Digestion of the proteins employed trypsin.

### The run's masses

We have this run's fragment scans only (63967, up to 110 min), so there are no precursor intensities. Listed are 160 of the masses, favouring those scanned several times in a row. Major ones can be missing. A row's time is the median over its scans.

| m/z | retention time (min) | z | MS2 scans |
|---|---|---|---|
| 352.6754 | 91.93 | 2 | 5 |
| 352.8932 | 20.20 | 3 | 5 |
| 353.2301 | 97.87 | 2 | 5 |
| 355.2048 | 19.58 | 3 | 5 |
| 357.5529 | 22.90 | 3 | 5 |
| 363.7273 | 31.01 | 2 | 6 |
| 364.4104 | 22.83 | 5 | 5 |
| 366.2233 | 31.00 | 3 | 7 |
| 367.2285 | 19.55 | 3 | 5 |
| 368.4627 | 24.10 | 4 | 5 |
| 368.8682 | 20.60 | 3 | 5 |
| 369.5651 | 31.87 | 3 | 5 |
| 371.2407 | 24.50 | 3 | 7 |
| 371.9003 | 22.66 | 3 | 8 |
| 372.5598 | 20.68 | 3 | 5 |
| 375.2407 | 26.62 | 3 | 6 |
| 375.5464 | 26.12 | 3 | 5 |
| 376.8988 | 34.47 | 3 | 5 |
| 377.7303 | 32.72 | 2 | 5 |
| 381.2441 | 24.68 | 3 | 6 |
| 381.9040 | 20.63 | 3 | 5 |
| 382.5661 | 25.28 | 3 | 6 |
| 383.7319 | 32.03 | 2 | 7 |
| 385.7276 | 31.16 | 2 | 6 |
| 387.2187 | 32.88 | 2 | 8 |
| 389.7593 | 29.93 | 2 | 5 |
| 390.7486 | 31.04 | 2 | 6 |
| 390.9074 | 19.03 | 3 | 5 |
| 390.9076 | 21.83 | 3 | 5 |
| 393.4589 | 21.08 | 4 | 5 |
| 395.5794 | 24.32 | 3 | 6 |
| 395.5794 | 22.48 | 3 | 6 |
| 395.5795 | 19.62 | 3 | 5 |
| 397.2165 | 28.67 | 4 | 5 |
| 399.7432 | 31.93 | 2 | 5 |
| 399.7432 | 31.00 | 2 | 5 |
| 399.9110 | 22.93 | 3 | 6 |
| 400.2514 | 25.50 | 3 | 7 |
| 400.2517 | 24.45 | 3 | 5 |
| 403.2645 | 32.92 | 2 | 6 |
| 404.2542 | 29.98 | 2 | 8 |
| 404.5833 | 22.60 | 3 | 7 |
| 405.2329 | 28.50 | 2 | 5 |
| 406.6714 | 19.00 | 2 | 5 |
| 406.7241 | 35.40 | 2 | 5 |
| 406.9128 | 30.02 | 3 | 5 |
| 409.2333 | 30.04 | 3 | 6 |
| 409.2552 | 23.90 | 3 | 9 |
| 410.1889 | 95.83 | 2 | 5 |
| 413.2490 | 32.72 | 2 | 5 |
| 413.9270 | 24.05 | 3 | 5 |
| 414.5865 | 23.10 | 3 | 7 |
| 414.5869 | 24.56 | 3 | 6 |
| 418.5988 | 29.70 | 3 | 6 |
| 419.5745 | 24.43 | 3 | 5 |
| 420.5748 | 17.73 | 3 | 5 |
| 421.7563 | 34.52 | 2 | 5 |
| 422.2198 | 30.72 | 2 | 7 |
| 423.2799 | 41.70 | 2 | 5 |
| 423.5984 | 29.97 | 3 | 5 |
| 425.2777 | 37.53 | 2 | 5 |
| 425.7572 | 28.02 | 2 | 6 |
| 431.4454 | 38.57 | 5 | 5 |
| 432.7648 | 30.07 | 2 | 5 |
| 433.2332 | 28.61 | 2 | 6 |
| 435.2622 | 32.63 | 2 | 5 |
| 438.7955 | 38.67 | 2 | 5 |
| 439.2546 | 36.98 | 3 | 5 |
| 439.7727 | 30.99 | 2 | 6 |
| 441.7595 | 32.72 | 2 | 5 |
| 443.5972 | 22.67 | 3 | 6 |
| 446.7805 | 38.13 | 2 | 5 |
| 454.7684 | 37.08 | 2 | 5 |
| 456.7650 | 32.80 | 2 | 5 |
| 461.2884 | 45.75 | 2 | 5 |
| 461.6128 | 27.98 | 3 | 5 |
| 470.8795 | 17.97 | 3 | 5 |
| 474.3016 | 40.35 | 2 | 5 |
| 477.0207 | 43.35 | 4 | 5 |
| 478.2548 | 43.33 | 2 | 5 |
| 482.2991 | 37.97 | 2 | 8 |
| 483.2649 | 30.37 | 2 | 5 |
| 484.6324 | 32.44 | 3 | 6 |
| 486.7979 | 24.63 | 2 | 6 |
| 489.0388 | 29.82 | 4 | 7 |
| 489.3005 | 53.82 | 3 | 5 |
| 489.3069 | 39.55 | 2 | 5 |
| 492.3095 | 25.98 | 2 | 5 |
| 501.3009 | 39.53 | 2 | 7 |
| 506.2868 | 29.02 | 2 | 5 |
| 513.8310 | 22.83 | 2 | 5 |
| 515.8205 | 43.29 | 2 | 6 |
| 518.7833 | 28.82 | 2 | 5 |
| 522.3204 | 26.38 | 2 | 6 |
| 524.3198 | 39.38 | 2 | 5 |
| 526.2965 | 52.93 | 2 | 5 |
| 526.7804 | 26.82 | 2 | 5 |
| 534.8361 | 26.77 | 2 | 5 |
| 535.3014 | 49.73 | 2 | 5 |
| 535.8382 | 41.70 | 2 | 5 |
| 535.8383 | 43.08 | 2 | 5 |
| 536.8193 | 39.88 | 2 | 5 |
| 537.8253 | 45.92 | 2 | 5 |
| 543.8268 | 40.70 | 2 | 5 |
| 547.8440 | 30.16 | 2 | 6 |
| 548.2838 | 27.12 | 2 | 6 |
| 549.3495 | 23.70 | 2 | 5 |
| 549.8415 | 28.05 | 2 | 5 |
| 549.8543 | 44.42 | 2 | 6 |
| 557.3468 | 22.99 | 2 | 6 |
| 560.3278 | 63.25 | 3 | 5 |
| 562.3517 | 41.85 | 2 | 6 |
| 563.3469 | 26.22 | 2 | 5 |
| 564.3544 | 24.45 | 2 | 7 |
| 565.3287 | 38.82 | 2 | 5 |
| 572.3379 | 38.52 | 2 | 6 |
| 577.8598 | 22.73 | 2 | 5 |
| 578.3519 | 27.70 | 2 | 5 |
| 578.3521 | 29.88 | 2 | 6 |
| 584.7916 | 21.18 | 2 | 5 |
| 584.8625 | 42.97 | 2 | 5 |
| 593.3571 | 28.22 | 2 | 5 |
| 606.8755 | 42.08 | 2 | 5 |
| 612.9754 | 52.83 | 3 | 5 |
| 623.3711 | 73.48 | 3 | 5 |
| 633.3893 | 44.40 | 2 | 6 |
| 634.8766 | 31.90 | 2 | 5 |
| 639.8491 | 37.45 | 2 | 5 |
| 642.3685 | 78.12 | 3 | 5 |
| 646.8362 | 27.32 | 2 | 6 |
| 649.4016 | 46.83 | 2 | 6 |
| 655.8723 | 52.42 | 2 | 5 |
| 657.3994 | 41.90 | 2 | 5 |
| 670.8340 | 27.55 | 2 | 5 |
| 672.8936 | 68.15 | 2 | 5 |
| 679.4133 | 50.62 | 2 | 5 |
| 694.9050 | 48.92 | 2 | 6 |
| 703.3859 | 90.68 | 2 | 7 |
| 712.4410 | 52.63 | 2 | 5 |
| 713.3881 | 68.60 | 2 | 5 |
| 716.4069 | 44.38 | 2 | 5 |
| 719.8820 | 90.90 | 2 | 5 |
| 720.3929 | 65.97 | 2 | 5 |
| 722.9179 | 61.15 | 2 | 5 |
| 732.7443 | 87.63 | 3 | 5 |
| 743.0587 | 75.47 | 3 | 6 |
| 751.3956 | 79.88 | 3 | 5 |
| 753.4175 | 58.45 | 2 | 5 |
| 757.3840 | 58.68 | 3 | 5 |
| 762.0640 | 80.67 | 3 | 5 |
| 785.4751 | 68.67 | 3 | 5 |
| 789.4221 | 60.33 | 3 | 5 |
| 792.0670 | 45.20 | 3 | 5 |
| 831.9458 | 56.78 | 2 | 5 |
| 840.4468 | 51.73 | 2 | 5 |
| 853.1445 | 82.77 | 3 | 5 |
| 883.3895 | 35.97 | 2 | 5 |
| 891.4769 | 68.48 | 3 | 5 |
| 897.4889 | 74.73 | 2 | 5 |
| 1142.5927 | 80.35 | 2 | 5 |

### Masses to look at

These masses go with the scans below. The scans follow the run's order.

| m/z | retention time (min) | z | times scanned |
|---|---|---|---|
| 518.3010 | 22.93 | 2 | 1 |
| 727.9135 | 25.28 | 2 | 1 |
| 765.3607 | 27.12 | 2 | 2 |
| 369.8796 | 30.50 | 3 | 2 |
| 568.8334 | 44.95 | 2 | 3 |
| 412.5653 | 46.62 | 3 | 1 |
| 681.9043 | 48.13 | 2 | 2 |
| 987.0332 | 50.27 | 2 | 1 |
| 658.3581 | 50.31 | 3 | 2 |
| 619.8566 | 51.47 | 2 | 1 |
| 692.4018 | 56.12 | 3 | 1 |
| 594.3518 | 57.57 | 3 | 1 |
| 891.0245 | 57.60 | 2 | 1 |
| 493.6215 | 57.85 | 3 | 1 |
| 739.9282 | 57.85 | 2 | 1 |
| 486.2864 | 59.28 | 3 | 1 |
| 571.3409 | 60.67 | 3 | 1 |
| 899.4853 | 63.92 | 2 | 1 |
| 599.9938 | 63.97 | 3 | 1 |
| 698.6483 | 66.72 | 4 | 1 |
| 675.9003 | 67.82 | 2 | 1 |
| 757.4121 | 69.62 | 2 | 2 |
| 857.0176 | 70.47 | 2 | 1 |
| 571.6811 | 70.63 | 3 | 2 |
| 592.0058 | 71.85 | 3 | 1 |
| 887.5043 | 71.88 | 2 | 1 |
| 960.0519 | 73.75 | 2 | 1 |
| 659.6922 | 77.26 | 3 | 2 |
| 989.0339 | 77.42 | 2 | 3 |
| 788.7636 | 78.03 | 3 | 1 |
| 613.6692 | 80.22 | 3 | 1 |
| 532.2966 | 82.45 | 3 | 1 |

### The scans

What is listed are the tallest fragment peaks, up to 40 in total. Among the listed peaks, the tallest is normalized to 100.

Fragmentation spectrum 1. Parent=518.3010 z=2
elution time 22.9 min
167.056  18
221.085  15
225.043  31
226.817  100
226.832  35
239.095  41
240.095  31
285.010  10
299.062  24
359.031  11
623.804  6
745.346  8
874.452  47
Top hit: unassigned

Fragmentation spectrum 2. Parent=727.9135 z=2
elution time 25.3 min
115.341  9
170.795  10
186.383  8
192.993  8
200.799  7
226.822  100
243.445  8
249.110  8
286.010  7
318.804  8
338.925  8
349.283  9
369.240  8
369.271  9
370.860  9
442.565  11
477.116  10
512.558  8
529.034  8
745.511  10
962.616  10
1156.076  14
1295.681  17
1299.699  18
Top hit: no confident match

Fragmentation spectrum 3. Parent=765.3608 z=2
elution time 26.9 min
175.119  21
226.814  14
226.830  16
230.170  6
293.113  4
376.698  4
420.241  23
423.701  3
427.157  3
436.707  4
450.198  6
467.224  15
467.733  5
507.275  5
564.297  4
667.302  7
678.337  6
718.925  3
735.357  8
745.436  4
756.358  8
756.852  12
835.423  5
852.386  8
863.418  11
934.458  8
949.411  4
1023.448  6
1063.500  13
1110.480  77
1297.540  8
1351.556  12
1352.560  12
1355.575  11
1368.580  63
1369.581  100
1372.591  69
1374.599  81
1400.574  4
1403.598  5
Top hit: (tmtpro)-DSGNGQAEYER, probability 0.99
Marked peaks: 1110.480 y10, 420.241 b1, 175.119 y1, 467.224 y3, 1063.500 b8, 756.852 p-NH3^2, 863.418 b6, 735.357 b5, 934.458 b7, 756.358 p-H2O^2, 852.386 y7, 667.302 y5, 1023.448 y9, 450.198 y3-NH3, 678.337 b4, 835.423 a6, 507.275 b2, 949.411 y8-NH3, 564.297 b3

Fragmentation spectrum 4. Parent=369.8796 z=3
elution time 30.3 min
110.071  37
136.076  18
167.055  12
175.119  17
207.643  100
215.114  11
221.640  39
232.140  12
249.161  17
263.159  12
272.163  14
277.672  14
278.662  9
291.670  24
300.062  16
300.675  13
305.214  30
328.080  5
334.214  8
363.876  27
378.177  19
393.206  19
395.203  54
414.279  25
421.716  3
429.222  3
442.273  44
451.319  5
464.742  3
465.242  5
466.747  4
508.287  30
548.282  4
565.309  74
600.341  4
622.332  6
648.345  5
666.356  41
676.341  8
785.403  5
Top hit: (tmtpro)-HTGLYGR, probability 0.99
Marked peaks: 565.309 y5, 395.203 y3, 442.273 b1, 666.356 y6, 221.640 b1^2, 110.071 imm(H), 508.287 y4, 305.214 intact tag, 363.876 p-H2O^3, 414.279 a1, 291.670 b3-H2O^2, 378.177 y3-NH3, 136.076 imm(Y), 175.119 y1, 272.163 b2^2, 300.675 b3^2, 263.159 b2-H2O^2, 232.140 y2, 215.114 y2-NH3, 648.345 y6-H2O, 600.341 b3, 548.282 y5-NH3

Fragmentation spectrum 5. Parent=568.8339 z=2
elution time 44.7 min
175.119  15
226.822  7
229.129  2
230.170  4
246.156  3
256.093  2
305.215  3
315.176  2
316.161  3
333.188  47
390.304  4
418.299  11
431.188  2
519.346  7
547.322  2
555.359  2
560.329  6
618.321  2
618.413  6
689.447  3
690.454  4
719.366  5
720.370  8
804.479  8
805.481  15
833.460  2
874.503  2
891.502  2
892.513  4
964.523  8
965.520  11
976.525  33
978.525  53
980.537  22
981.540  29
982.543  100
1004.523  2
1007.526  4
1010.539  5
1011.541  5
Top hit: (tmtpro)-LTVADSAR, probability 0.99
Marked peaks: 333.188 y3, 175.119 y1, 418.299 b1, 804.479 b5, 519.346 b2, 618.413 b3, 719.366 y7, 390.304 a1, 316.161 y3-NH3, 305.215 intact tag, 246.156 y2, 689.447 b4, 229.129 y2-NH3, 431.188 y4-NH3, 618.321 y6, 891.502 b6, 315.176 y3-H2O

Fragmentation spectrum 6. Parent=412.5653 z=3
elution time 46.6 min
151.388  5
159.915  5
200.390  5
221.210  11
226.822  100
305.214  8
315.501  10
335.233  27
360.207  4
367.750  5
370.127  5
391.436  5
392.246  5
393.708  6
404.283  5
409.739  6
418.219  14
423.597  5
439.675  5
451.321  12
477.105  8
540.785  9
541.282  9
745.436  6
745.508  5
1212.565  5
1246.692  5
Top hit: not identified

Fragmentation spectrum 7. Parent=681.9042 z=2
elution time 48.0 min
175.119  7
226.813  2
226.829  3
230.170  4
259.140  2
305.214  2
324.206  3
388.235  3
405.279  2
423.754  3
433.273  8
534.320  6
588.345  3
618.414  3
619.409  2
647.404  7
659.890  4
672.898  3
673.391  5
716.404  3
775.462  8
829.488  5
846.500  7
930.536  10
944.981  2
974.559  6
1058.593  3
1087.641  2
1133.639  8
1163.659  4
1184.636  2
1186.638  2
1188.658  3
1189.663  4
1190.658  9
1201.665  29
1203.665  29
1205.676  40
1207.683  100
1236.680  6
Top hit: (tmtpro)-QTLQAQLTR, probability 0.99
Marked peaks: 930.536 y8, 775.462 b4, 433.273 b1, 647.404 b3, 175.119 y1, 846.500 b5, 534.320 b2, 974.559 b6, 829.488 y7, 673.391 p-NH3^2, 588.345 y5, 716.404 y6, 672.898 p-H2O^2, 405.279 a1, 259.140 y2-NH3, 305.214 intact tag, 619.409 a3, 1087.641 b7

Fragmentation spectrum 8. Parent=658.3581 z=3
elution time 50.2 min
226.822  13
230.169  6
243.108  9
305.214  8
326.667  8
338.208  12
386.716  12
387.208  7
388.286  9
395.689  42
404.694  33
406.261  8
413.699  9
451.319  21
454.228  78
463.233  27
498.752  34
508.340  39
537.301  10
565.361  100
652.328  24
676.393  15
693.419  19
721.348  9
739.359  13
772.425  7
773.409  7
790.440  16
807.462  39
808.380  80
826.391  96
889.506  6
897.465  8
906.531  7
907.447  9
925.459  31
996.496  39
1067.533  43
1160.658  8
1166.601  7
Top hit: (tmtpro)-TMDSSVAAVNQGGK(tmtpro), probability 0.99
Marked peaks: 565.361 y3, 826.391 b5, 808.380 b5-H2O, 1067.533 b8, 807.462 y5, 996.496 b7, 508.340 y2, 925.459 b6, 652.328 b3, 451.319 y1, 693.419 y4, 790.440 y5-NH3, 676.393 y4-NH3, 739.359 b4, 537.301 b2, 721.348 b4-H2O, 243.108 internal-NQ, 907.447 b6-H2O, 897.465 a6, 406.261 b1, 305.214 intact tag, 906.531 y6, 1166.601 b9, 889.506 y6-NH3

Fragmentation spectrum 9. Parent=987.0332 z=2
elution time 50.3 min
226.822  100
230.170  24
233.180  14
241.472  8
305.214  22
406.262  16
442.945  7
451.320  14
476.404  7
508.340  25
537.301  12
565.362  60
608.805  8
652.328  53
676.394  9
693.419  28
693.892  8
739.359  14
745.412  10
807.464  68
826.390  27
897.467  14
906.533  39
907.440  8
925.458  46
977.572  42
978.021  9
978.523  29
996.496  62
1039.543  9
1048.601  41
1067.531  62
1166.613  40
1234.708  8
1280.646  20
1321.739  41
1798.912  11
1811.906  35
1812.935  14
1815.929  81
Same neutral mass as scan 8, in a different charge state and at about the same time. Recurring here: scan 8's b8, b9, y1, y2, y3, y4, y5 and y6.
Top hit: (tmtpro)-TMDSSVAAVNQGGK(tmtpro), probability 0.99
Marked peaks: 807.464 y5, 1067.531 b8, 996.496 b7, 565.362 y3, 652.328 b3, 925.458 b6, 977.572 y7, 1048.601 y8, 1321.739 y11, 1166.613 b9, 906.533 y6, 978.523 p-NH3^2, 693.419 y4, 826.390 b5, 508.340 y2, 305.214 intact tag, 1280.646 b10, 406.262 b1, 739.359 b4, 897.467 a6, 451.320 y1, 537.301 b2, 978.021 p-H2O^2, 676.394 y4-NH3, 1039.543 a8, 1234.708 y10, 907.440 b6-H2O

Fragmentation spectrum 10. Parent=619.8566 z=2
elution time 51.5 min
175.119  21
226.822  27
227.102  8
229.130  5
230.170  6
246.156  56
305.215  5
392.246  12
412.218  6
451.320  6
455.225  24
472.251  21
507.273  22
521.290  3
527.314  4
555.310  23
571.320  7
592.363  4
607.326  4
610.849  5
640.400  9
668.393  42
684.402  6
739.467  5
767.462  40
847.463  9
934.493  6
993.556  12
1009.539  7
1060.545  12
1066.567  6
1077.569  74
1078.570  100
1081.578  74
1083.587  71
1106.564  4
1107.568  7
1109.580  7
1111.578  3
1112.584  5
Top hit: (tmtpro)-SYIVPEAR, probability 0.99
Marked peaks: 246.156 y2, 668.393 b3, 767.462 b4, 455.225 y4-NH3, 555.310 b2, 472.251 y4, 175.119 y1, 392.246 b1, 993.556 b6, 640.400 a3, 847.463 y7, 571.320 y5, 684.402 y6, 610.849 p-H2O^2, 305.215 intact tag, 229.130 y2-NH3, 739.467 a4, 527.314 a2

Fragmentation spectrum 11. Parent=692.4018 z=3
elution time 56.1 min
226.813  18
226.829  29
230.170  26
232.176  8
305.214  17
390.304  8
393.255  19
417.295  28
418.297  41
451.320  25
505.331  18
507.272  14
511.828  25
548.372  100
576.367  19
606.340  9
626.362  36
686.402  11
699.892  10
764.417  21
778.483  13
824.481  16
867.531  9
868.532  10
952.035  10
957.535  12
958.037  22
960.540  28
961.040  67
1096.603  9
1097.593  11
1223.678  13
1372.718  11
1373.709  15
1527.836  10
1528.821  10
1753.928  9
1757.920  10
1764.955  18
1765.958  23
Top hit: (tmtpro)-GK(tmtpro)IDNDFEPK(tmtpro), probability 0.99
Marked peaks: 548.372 y2, 626.362 b6^2, 511.828 b4^2, 451.320 y1, 764.417 b8^2, 305.214 intact tag, 824.481 y4, 686.402 p-H2O^3, 699.892 b7^2, 1527.836 b8

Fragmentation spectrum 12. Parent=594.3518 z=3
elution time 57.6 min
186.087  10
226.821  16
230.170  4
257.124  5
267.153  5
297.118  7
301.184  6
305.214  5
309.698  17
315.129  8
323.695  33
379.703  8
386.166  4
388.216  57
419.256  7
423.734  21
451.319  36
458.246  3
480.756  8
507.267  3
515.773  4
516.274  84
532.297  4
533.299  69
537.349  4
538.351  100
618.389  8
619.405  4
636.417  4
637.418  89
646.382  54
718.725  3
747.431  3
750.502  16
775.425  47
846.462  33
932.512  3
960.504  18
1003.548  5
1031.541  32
Top hit: (tmtpro)-NNIEANAIVSK(tmtpro), probability 0.99
Marked peaks: 538.351 y2, 637.418 y3, 516.274 b2-NH3, 533.299 b2, 646.382 b3, 775.425 b4, 451.319 y1, 846.462 b5, 1031.541 b7, 960.504 b6, 750.502 y4, 186.087 internal-AN, 315.129 internal-EAN, 618.389 a3, 419.256 b1, 297.118 internal-EAN-H2O, 257.124 internal-ANA, 305.214 intact tag, 1003.548 a7, 619.405 y3-H2O, 386.166 internal-EANA, 747.431 a4, 932.512 a6

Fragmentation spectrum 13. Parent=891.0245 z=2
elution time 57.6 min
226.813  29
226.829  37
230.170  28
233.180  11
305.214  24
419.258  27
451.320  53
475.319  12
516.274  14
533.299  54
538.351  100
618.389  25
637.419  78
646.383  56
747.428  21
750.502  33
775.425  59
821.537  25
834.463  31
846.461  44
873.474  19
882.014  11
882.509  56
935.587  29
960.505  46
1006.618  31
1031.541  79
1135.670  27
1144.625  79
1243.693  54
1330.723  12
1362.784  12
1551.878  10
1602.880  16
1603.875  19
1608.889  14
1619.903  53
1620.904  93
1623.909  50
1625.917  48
The same neutral mass as scan 12, at another charge and at about the same time. Recurring here: scan 12's b4, b5, b6, b7, y1, y2, y3 and y4.
Top hit: (tmtpro)-NNIEANAIVSK(tmtpro), probability 0.99
Marked peaks: 538.351 y2, 1031.541 b7, 1144.625 b8, 637.419 y3, 775.425 b4, 646.383 b3, 882.509 p-NH3^2, 1243.693 b9, 533.299 b2, 451.320 y1, 960.505 b6, 846.461 b5, 750.502 y4, 1006.618 y7, 935.587 y6, 1135.670 y8, 419.258 b1, 618.389 a3, 821.537 y5, 305.214 intact tag, 747.428 a4, 516.274 b2-NH3, 1330.723 b10, 1362.784 y10, 882.014 p-H2O^2

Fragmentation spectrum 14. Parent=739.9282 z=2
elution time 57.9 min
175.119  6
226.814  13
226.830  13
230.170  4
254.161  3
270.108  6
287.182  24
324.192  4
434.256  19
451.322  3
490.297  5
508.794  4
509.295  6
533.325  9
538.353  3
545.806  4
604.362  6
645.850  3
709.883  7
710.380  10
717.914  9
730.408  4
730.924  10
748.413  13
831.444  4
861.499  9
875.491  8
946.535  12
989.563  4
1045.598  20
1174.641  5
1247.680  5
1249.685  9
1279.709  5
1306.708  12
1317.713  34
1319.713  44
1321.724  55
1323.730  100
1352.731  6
Top hit: (tmtpro)-EVAGSIQTLTR, probability 0.99
Marked peaks: 1045.598 y10, 434.256 b1, 748.413 b5, 946.535 y9, 730.924 p-H2O^2, 861.499 b6, 533.325 b2, 875.491 y8, 175.119 y1, 604.362 b3, 490.297 y4, 730.408 b5-H2O, 989.563 b7

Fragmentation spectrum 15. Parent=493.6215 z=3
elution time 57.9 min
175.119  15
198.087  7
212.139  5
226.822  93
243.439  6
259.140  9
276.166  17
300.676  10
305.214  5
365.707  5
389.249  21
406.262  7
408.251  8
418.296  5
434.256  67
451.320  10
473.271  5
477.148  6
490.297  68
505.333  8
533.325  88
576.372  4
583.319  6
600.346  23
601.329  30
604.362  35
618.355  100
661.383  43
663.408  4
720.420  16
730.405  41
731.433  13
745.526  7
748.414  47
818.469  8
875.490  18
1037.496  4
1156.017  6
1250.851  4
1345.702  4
The same neutral mass as scan 14, at another charge and at about the same time. Shared peaks include scan 14's b1, b2, b3, b5, y1, y4 and y8.
Top hit: (tmtpro)-EVAGSIQTLTR, probability 0.99
Marked peaks: 618.355 y5, 533.325 b2, 490.297 y4, 434.256 b1, 748.414 b5, 661.383 b4, 730.405 b5-H2O, 604.362 b3, 601.329 y5-NH3, 600.346 y5-H2O, 389.249 y3, 875.490 y8, 276.166 y2, 720.420 a5, 175.119 y1, 731.433 y6, 300.676 y5-H2O^2, 259.140 y2-NH3, 505.333 a2, 818.469 y7, 406.262 a1, 305.214 intact tag, 473.271 y4-NH3

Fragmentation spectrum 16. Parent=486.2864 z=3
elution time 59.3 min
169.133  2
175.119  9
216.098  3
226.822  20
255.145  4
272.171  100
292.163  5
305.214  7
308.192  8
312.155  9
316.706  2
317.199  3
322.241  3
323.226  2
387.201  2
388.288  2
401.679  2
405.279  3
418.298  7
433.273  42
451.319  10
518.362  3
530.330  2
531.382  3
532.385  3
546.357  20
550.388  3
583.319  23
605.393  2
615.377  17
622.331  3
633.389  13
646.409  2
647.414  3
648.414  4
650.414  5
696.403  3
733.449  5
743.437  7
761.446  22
Top hit: (tmtpro)-QLSQLPVDPR, probability 0.99
Marked peaks: 272.171 y2, 433.273 b1, 583.319 y5, 761.446 b4, 546.357 b2, 615.377 b3-H2O, 633.389 b3, 175.119 y1, 312.155 internal-PVD, 305.214 intact tag, 743.437 b4-H2O, 292.163 y5^2, 733.449 a4, 255.145 y2-NH3, 518.362 a2, 696.403 y6, 216.098 internal-SQ, 405.279 a1, 605.393 a3, 387.201 y3

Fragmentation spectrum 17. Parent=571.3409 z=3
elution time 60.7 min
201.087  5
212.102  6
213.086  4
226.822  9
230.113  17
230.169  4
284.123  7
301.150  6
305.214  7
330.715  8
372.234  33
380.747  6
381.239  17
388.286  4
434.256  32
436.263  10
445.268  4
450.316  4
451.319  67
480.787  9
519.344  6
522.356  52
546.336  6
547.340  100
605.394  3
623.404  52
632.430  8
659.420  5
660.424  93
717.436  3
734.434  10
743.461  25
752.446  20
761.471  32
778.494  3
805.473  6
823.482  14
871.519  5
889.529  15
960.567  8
Top hit: (tmtpro)-ELITQAETAK(tmtpro), probability 0.99
Marked peaks: 547.340 b2, 660.424 b3, 451.319 y1, 522.356 y2, 623.404 y3, 434.256 b1, 761.471 b4, 743.461 b4-H2O, 752.446 y4, 230.113 internal-TQ, 889.529 b5, 823.482 y5, 734.434 y4-H2O, 960.567 b6, 632.430 a3, 305.214 intact tag, 805.473 y5-H2O, 212.102 internal-TQ-H2O, 301.150 internal-TQA, 519.344 a2, 871.519 b5-H2O, 201.087 internal-AE, 605.394 y3-H2O

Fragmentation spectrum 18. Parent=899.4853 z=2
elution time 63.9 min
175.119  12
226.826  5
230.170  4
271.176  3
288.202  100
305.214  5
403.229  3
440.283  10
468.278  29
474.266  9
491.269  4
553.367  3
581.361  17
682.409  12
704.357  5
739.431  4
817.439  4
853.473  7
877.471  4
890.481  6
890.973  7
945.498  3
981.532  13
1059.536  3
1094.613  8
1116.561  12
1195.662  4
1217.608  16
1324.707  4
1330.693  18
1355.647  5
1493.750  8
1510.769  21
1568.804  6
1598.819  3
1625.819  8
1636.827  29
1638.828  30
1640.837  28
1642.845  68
Top hit: (tmtpro)-YLTGNQLTEADIR, probability 0.99
Marked peaks: 288.202 y2, 468.278 b1, 1510.769 b11, 1330.693 y12, 581.361 b2, 1217.608 y11, 981.532 b6, 1116.561 y10, 175.119 y1, 682.409 b3, 440.283 a1, 474.266 y4, 1493.750 b11-NH3, 1094.613 b7, 853.473 b5, 890.973 p-NH3^2, 890.481 p-H2O^2, 305.214 intact tag, 704.357 y6, 1324.707 b9, 739.431 b4, 817.439 y7, 1195.662 b8, 945.498 y8, 271.176 y2-NH3, 403.229 y3, 1059.536 y9, 553.367 a2

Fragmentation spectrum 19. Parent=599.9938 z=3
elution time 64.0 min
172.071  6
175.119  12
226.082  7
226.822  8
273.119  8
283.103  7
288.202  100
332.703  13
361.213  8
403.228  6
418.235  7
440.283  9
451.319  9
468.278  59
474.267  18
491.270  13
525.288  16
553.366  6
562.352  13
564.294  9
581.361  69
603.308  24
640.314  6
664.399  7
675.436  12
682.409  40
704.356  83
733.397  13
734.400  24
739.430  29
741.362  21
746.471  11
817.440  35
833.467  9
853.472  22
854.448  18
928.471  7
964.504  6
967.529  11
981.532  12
The same neutral mass as scan 18, in a different charge state and at about the same time. The peaks in common include scan 18's b5, b6, y1, y2, y3, y4, y6 and y7.
Top hit: (tmtpro)-YLTGNQLTEADIR, probability 0.99
Marked peaks: 288.202 y2, 704.356 y6, 581.361 b2, 468.278 b1, 682.409 b3, 817.440 y7, 739.430 b4, 603.308 y5, 853.472 b5, 474.267 y4, 175.119 y1, 981.532 b6, 440.283 a1, 273.119 internal-TGN, 664.399 b3-H2O, 928.471 y8-NH3, 403.228 y3, 172.071 internal-GN, 553.366 a2, 964.504 b6-NH3
Looks chimeric with: (tmtpro)-DSGLGVLITDHNVR, charge 3, m/z 600.67; its peaks: 525.288 y4, 564.294 b3, 640.314 y5, 734.400 b5, 741.362 y6, 833.467 b6, 854.448 y7, 967.529 y8

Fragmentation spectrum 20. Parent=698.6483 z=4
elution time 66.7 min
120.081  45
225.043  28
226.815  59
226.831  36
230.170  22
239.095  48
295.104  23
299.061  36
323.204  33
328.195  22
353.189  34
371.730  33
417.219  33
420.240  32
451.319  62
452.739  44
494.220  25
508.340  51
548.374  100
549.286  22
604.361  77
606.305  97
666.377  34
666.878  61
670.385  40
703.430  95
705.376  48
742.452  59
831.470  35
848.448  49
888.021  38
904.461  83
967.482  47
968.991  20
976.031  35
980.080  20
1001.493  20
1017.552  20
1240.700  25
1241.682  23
Top hit: (tmtpro)-N(deam)ADVQAIISADK(tmtpro)DVPHGK(tmtpro), probability 0.99
Marked peaks: 606.305 b3, 904.461 b6, 451.319 y1, 742.452 y4, 508.340 y2, 705.376 b4, 888.021 y11^2, 831.470 y10^2, 976.031 b13^2, 371.730 y4^2, 323.204 y3^2, 420.240 b1, 980.080 y13^2, 1017.552 b7

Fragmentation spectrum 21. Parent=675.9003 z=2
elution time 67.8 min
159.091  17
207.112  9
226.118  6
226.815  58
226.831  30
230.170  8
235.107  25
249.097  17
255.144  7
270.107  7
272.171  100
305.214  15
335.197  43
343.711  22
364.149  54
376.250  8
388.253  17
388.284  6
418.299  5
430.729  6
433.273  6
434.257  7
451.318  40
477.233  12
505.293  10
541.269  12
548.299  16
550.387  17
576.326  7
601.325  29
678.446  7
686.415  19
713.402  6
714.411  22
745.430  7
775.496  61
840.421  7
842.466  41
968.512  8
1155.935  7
Top hit: SFEIVPQVK(tmtpro), probability 0.99
Marked peaks: 775.496 y4, 364.149 b3, 451.318 y1, 235.107 b2, 550.387 y2, 388.253 y4^2, 305.214 intact tag, 477.233 b4, 207.112 a2, 678.446 y3

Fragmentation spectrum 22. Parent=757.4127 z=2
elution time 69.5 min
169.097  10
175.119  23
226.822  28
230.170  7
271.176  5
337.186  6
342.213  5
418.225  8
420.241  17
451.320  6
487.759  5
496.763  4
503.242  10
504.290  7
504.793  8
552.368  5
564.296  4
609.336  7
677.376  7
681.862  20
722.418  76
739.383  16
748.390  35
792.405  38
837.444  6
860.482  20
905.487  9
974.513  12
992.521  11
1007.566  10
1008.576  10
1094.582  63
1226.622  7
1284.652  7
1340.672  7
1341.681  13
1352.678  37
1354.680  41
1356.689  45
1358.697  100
Top hit: (tmtpro)-DSGLDISYALR, probability 0.99
Marked peaks: 722.418 y6, 1094.582 y10, 792.405 b5, 175.119 y1, 420.241 b1, 974.513 b7-H2O, 992.521 b7, 905.487 b6, 609.336 y5, 504.290 y4-H2O, 677.376 b4, 1226.622 b9, 837.444 y7, 271.176 y2-NH3, 342.213 y3-NH3, 564.296 b3

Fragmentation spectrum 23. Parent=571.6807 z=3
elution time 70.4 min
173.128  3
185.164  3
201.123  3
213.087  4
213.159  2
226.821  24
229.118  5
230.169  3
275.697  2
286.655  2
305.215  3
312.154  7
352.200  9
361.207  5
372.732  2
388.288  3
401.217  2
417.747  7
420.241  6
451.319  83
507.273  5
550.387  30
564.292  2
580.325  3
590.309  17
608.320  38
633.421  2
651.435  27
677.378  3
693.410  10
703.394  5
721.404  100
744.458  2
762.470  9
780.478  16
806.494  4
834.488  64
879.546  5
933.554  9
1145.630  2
Top hit: (tmtpro)-DSTLLVETVK(tmtpro), probability 0.99
Marked peaks: 721.404 b4, 451.319 y1, 834.488 b5, 608.320 b3, 550.387 y2, 651.435 y3, 590.309 b3-H2O, 780.478 y4, 693.410 a4, 933.554 b6, 762.470 y4-H2O, 420.241 b1, 879.546 y5, 703.394 b4-H2O, 229.118 internal-VE, 507.273 b2, 806.494 a5, 185.164 internal-LV-CO, 201.123 internal-TV, 580.325 a3, 173.128 internal-TV-CO, 305.215 intact tag, 1145.630 b8-H2O, 213.159 internal-LV, 275.697 y2^2, 633.421 y3-H2O

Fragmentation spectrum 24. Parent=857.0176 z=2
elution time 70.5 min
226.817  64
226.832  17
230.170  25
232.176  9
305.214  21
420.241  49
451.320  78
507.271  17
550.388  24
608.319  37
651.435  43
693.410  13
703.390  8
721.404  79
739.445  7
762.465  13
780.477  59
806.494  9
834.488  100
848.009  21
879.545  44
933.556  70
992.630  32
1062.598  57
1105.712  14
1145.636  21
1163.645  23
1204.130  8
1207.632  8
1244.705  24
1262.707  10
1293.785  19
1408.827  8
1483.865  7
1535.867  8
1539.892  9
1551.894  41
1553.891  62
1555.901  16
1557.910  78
Same neutral mass as scan 23, in a different charge state and at about the same time. The peaks in common include scan 23's b4, b5, b6, y1, y2, y3, y4 and y5.
Top hit: (tmtpro)-DSTLLVETVK(tmtpro), probability 0.99
Marked peaks: 834.488 b5, 721.404 b4, 451.320 y1, 933.556 b6, 780.477 y4, 1062.598 b7, 420.241 b1, 879.545 y5, 651.435 y3, 608.319 b3, 992.630 y6, 550.388 y2, 1244.705 b9-H2O, 1163.645 b8, 1145.636 b8-H2O, 305.214 intact tag, 848.009 p-H2O^2, 1293.785 y9, 507.271 b2, 1105.712 y7, 693.410 a4, 762.465 y4-H2O, 1262.707 b9, 806.494 a5, 703.390 b4-H2O

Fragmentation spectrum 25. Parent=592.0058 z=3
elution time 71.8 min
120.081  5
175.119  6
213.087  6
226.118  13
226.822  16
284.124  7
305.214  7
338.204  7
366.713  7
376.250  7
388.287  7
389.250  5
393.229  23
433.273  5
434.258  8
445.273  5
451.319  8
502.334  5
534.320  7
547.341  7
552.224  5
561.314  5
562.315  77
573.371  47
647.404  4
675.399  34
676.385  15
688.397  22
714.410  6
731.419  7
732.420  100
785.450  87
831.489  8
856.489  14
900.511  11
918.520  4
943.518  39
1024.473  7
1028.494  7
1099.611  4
Top hit: (tmtpro)-AGELGVSAPDALTLR, probability 0.99
Marked peaks: 732.420 b5, 785.450 y7, 562.315 b3, 573.371 y5, 943.518 y9, 675.399 b4, 393.229 y7^2, 688.397 y6, 856.489 y8, 900.511 b7-H2O, 831.489 b6, 376.250 b1, 534.320 a3, 305.214 intact tag, 284.124 internal-APD, 175.119 y1, 714.410 b5-H2O, 213.087 internal-PD, 502.334 y4, 389.250 y3, 433.273 b2, 647.404 a4, 1099.611 y11, 918.520 b7

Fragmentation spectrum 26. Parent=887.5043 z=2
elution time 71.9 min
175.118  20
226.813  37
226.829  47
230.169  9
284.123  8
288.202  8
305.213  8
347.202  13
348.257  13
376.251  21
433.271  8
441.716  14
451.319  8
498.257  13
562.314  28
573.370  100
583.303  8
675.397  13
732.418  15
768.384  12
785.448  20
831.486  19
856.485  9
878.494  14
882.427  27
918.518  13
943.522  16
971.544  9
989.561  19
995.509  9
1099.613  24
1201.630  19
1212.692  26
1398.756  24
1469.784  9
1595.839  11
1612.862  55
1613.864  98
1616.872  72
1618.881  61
The same neutral mass as scan 25, at another charge and at about the same time. Shared peaks include scan 25's b6, b7, y1, y5, y7, y8, y9 and y11.
Top hit: (tmtpro)-AGELGVSAPDALTLR, probability 0.99
Marked peaks: 573.370 y5, 562.314 b3, 1212.692 y12, 1099.613 y11, 1398.756 y14, 376.251 b1, 175.118 y1, 785.448 y7, 989.561 b8, 831.486 b6, 1201.630 b10, 943.522 y9, 732.418 b5, 878.494 p-H2O^2, 498.257 internal-PDALT, 348.257 a1, 918.518 b7, 675.397 b4, 856.485 y8, 971.544 b8-H2O, 284.123 internal-APD, 433.271 b2, 305.213 intact tag, 288.202 y2

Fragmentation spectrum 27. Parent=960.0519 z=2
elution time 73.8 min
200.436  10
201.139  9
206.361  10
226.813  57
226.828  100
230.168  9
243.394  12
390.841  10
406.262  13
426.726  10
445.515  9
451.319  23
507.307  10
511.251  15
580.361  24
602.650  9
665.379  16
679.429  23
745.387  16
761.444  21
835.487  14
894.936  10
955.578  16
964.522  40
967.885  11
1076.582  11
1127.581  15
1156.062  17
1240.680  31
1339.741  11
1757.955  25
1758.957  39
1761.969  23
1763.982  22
Top hit: (tmtpro)-TTASGLQ(deam)YIVEK(tmtpro), probability 0.99
Marked peaks: 964.522 b7, 1240.680 b9, 580.361 y2, 679.429 y3, 451.319 y1, 955.578 y5, 665.379 b4, 1127.581 b8, 835.487 b6, 406.262 b1, 1339.741 b10, 507.307 b2

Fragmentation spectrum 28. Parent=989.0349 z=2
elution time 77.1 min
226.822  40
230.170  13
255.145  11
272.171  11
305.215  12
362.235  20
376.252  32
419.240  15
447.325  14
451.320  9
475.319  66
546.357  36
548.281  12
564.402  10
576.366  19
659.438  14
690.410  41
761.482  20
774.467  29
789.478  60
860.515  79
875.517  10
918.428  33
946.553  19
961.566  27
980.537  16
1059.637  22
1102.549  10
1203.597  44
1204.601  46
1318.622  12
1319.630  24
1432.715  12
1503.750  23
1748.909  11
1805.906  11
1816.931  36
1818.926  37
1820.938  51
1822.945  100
Top hit: (tmtpro)-GLAIDTALPSGEEFPR, probability 0.99
Marked peaks: 475.319 b2, 1204.601 y11 M+1, 1203.597 y11, 546.357 b3, 918.428 y8, 774.467 b5, 1059.637 b8, 362.235 b1, 946.553 b7, 419.240 y3, 659.438 b4, 447.325 a2, 305.215 intact tag, 1318.622 y12, 548.281 y4, 272.171 y2, 255.145 y2-NH3, 875.517 b6, 1102.549 y10

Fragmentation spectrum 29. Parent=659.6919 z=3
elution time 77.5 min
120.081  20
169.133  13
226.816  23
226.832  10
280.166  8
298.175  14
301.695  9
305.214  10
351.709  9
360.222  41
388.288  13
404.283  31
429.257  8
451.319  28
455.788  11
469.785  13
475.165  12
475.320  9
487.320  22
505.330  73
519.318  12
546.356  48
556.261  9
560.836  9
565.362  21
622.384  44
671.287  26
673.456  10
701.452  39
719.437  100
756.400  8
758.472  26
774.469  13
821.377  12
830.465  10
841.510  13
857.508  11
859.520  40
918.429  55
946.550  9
The same neutral mass as scan 28, in a different charge state and at about the same time. Recurring here: that scan's b2, b3, b5, b7 and y8.
Top hit: (tmtpro)-GLAIDTALPSGEEFPR, probability 0.90
Marked peaks: 918.429 y8, 546.356 b3, 120.081 imm(F), 774.469 b5, 821.377 y7, 857.508 b6-H2O, 305.214 intact tag, 946.550 b7, 475.320 b2
Looks chimeric with: (tmtpro)-VTPVGTPVTEEDFLQPGNK(tmtpro), charge 4, m/z 659.87; its peaks: 451.319 y1, 505.330 b2, 565.362 y2, 622.384 y3, 701.452 b4, 719.437 y4, 758.472 b5, 859.520 b6

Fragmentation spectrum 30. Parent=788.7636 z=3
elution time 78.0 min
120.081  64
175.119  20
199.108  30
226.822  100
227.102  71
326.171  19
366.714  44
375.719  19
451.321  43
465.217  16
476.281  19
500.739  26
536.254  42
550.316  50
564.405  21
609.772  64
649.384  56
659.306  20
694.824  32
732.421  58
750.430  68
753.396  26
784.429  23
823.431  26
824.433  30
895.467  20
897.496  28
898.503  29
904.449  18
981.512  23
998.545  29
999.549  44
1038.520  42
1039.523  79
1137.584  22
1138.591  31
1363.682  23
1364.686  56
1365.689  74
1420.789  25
Top hit: (tmtpro)-DHENEAAM(ox)VALAEVLK(tmtpro), probability 0.99
Marked peaks: 609.772 b8^2, 451.321 y1, 536.254 b7^2, 694.824 b10^2, 500.739 b6^2, 564.405 y2, 659.306 b9^2, 465.217 b5^2

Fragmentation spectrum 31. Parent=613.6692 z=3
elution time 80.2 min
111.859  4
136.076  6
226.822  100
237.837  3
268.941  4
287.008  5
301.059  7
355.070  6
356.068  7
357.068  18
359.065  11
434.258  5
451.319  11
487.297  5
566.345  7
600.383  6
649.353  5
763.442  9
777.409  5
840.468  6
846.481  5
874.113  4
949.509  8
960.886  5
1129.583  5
Top hit: (tmtpro)-ESQQLDAYLQALR, probability 0.99
Marked peaks: 763.442 y6, 949.509 y8, 600.383 y5, 136.076 imm(Y), 434.258 b1, 777.409 b4, 487.297 y4, 649.353 b3

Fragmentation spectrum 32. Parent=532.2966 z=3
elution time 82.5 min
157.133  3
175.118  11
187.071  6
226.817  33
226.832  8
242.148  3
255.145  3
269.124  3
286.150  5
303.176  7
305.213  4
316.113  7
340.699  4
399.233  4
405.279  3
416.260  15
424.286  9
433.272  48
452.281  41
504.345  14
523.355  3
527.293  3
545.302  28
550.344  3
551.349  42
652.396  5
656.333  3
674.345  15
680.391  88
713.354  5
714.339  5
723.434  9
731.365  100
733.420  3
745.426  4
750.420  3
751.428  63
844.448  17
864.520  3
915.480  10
Top hit: (tmtpro)-FVEALGEELQR, probability 0.99
Marked peaks: 731.365 y6, 680.391 b3, 751.428 b4, 551.349 b2, 452.281 b1, 545.302 y4, 844.448 y7, 674.345 y5, 416.260 y3, 175.118 y1, 915.480 y8, 723.434 a4, 424.286 a1, 303.176 y2, 316.113 internal-GEE, 187.071 internal-GE, 286.150 y2-NH3, 714.339 y6-NH3, 713.354 y6-H2O, 652.396 a3, 305.213 intact tag, 399.233 y3-NH3, 733.420 b4-H2O, 242.148 internal-LQ, 656.333 y5-H2O, 527.293 y4-H2O, 523.355 a2

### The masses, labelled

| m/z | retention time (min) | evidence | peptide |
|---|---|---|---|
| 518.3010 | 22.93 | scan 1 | unassigned |
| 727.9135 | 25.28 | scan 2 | unassigned |
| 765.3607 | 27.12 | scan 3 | (tmtpro)-DSGNGQAEYER |
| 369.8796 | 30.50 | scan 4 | (tmtpro)-HTGLYGR |
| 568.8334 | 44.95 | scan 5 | (tmtpro)-LTVADSAR |
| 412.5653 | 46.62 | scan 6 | unassigned |
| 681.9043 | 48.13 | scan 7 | (tmtpro)-QTLQAQLTR |
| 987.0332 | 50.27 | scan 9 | (tmtpro)-TMDSSVAAVNQGGK(tmtpro) |
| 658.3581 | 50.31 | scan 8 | (tmtpro)-TMDSSVAAVNQGGK(tmtpro) |
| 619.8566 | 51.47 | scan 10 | (tmtpro)-SYIVPEAR |
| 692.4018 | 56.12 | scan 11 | (tmtpro)-GK(tmtpro)IDNDFEPK(tmtpro) |
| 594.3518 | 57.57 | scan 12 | (tmtpro)-NNIEANAIVSK(tmtpro) |
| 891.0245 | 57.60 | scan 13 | (tmtpro)-NNIEANAIVSK(tmtpro) |
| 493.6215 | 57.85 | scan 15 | (tmtpro)-EVAGSIQTLTR |
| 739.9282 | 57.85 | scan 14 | (tmtpro)-EVAGSIQTLTR |
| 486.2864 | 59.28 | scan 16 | (tmtpro)-QLSQLPVDPR |
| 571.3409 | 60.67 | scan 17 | (tmtpro)-ELITQAETAK(tmtpro) |
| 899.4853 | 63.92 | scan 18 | (tmtpro)-YLTGNQLTEADIR |
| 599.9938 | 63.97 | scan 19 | (tmtpro)-YLTGNQLTEADIR |
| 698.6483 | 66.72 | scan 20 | (tmtpro)-N(deam)ADVQAIISADK(tmtpro)DVPHGK(tmtpro) |
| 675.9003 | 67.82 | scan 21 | SFEIVPQVK(tmtpro) |
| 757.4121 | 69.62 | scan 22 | (tmtpro)-DSGLDISYALR |
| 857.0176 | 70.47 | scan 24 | (tmtpro)-DSTLLVETVK(tmtpro) |
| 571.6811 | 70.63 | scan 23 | (tmtpro)-DSTLLVETVK(tmtpro) |
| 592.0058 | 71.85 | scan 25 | (tmtpro)-AGELGVSAPDALTLR |
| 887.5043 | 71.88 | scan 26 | (tmtpro)-AGELGVSAPDALTLR |
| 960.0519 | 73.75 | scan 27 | (tmtpro)-TTASGLQ(deam)YIVEK(tmtpro) |
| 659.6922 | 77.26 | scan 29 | (tmtpro)-GLAIDTALPSGEEFPR |
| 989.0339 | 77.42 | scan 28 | (tmtpro)-GLAIDTALPSGEEFPR |
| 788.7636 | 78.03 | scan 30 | (tmtpro)-DHENEAAM(ox)VALAEVLK(tmtpro) |
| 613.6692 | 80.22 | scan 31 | (tmtpro)-ESQQLDAYLQALR |
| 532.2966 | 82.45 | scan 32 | (tmtpro)-FVEALGEELQR |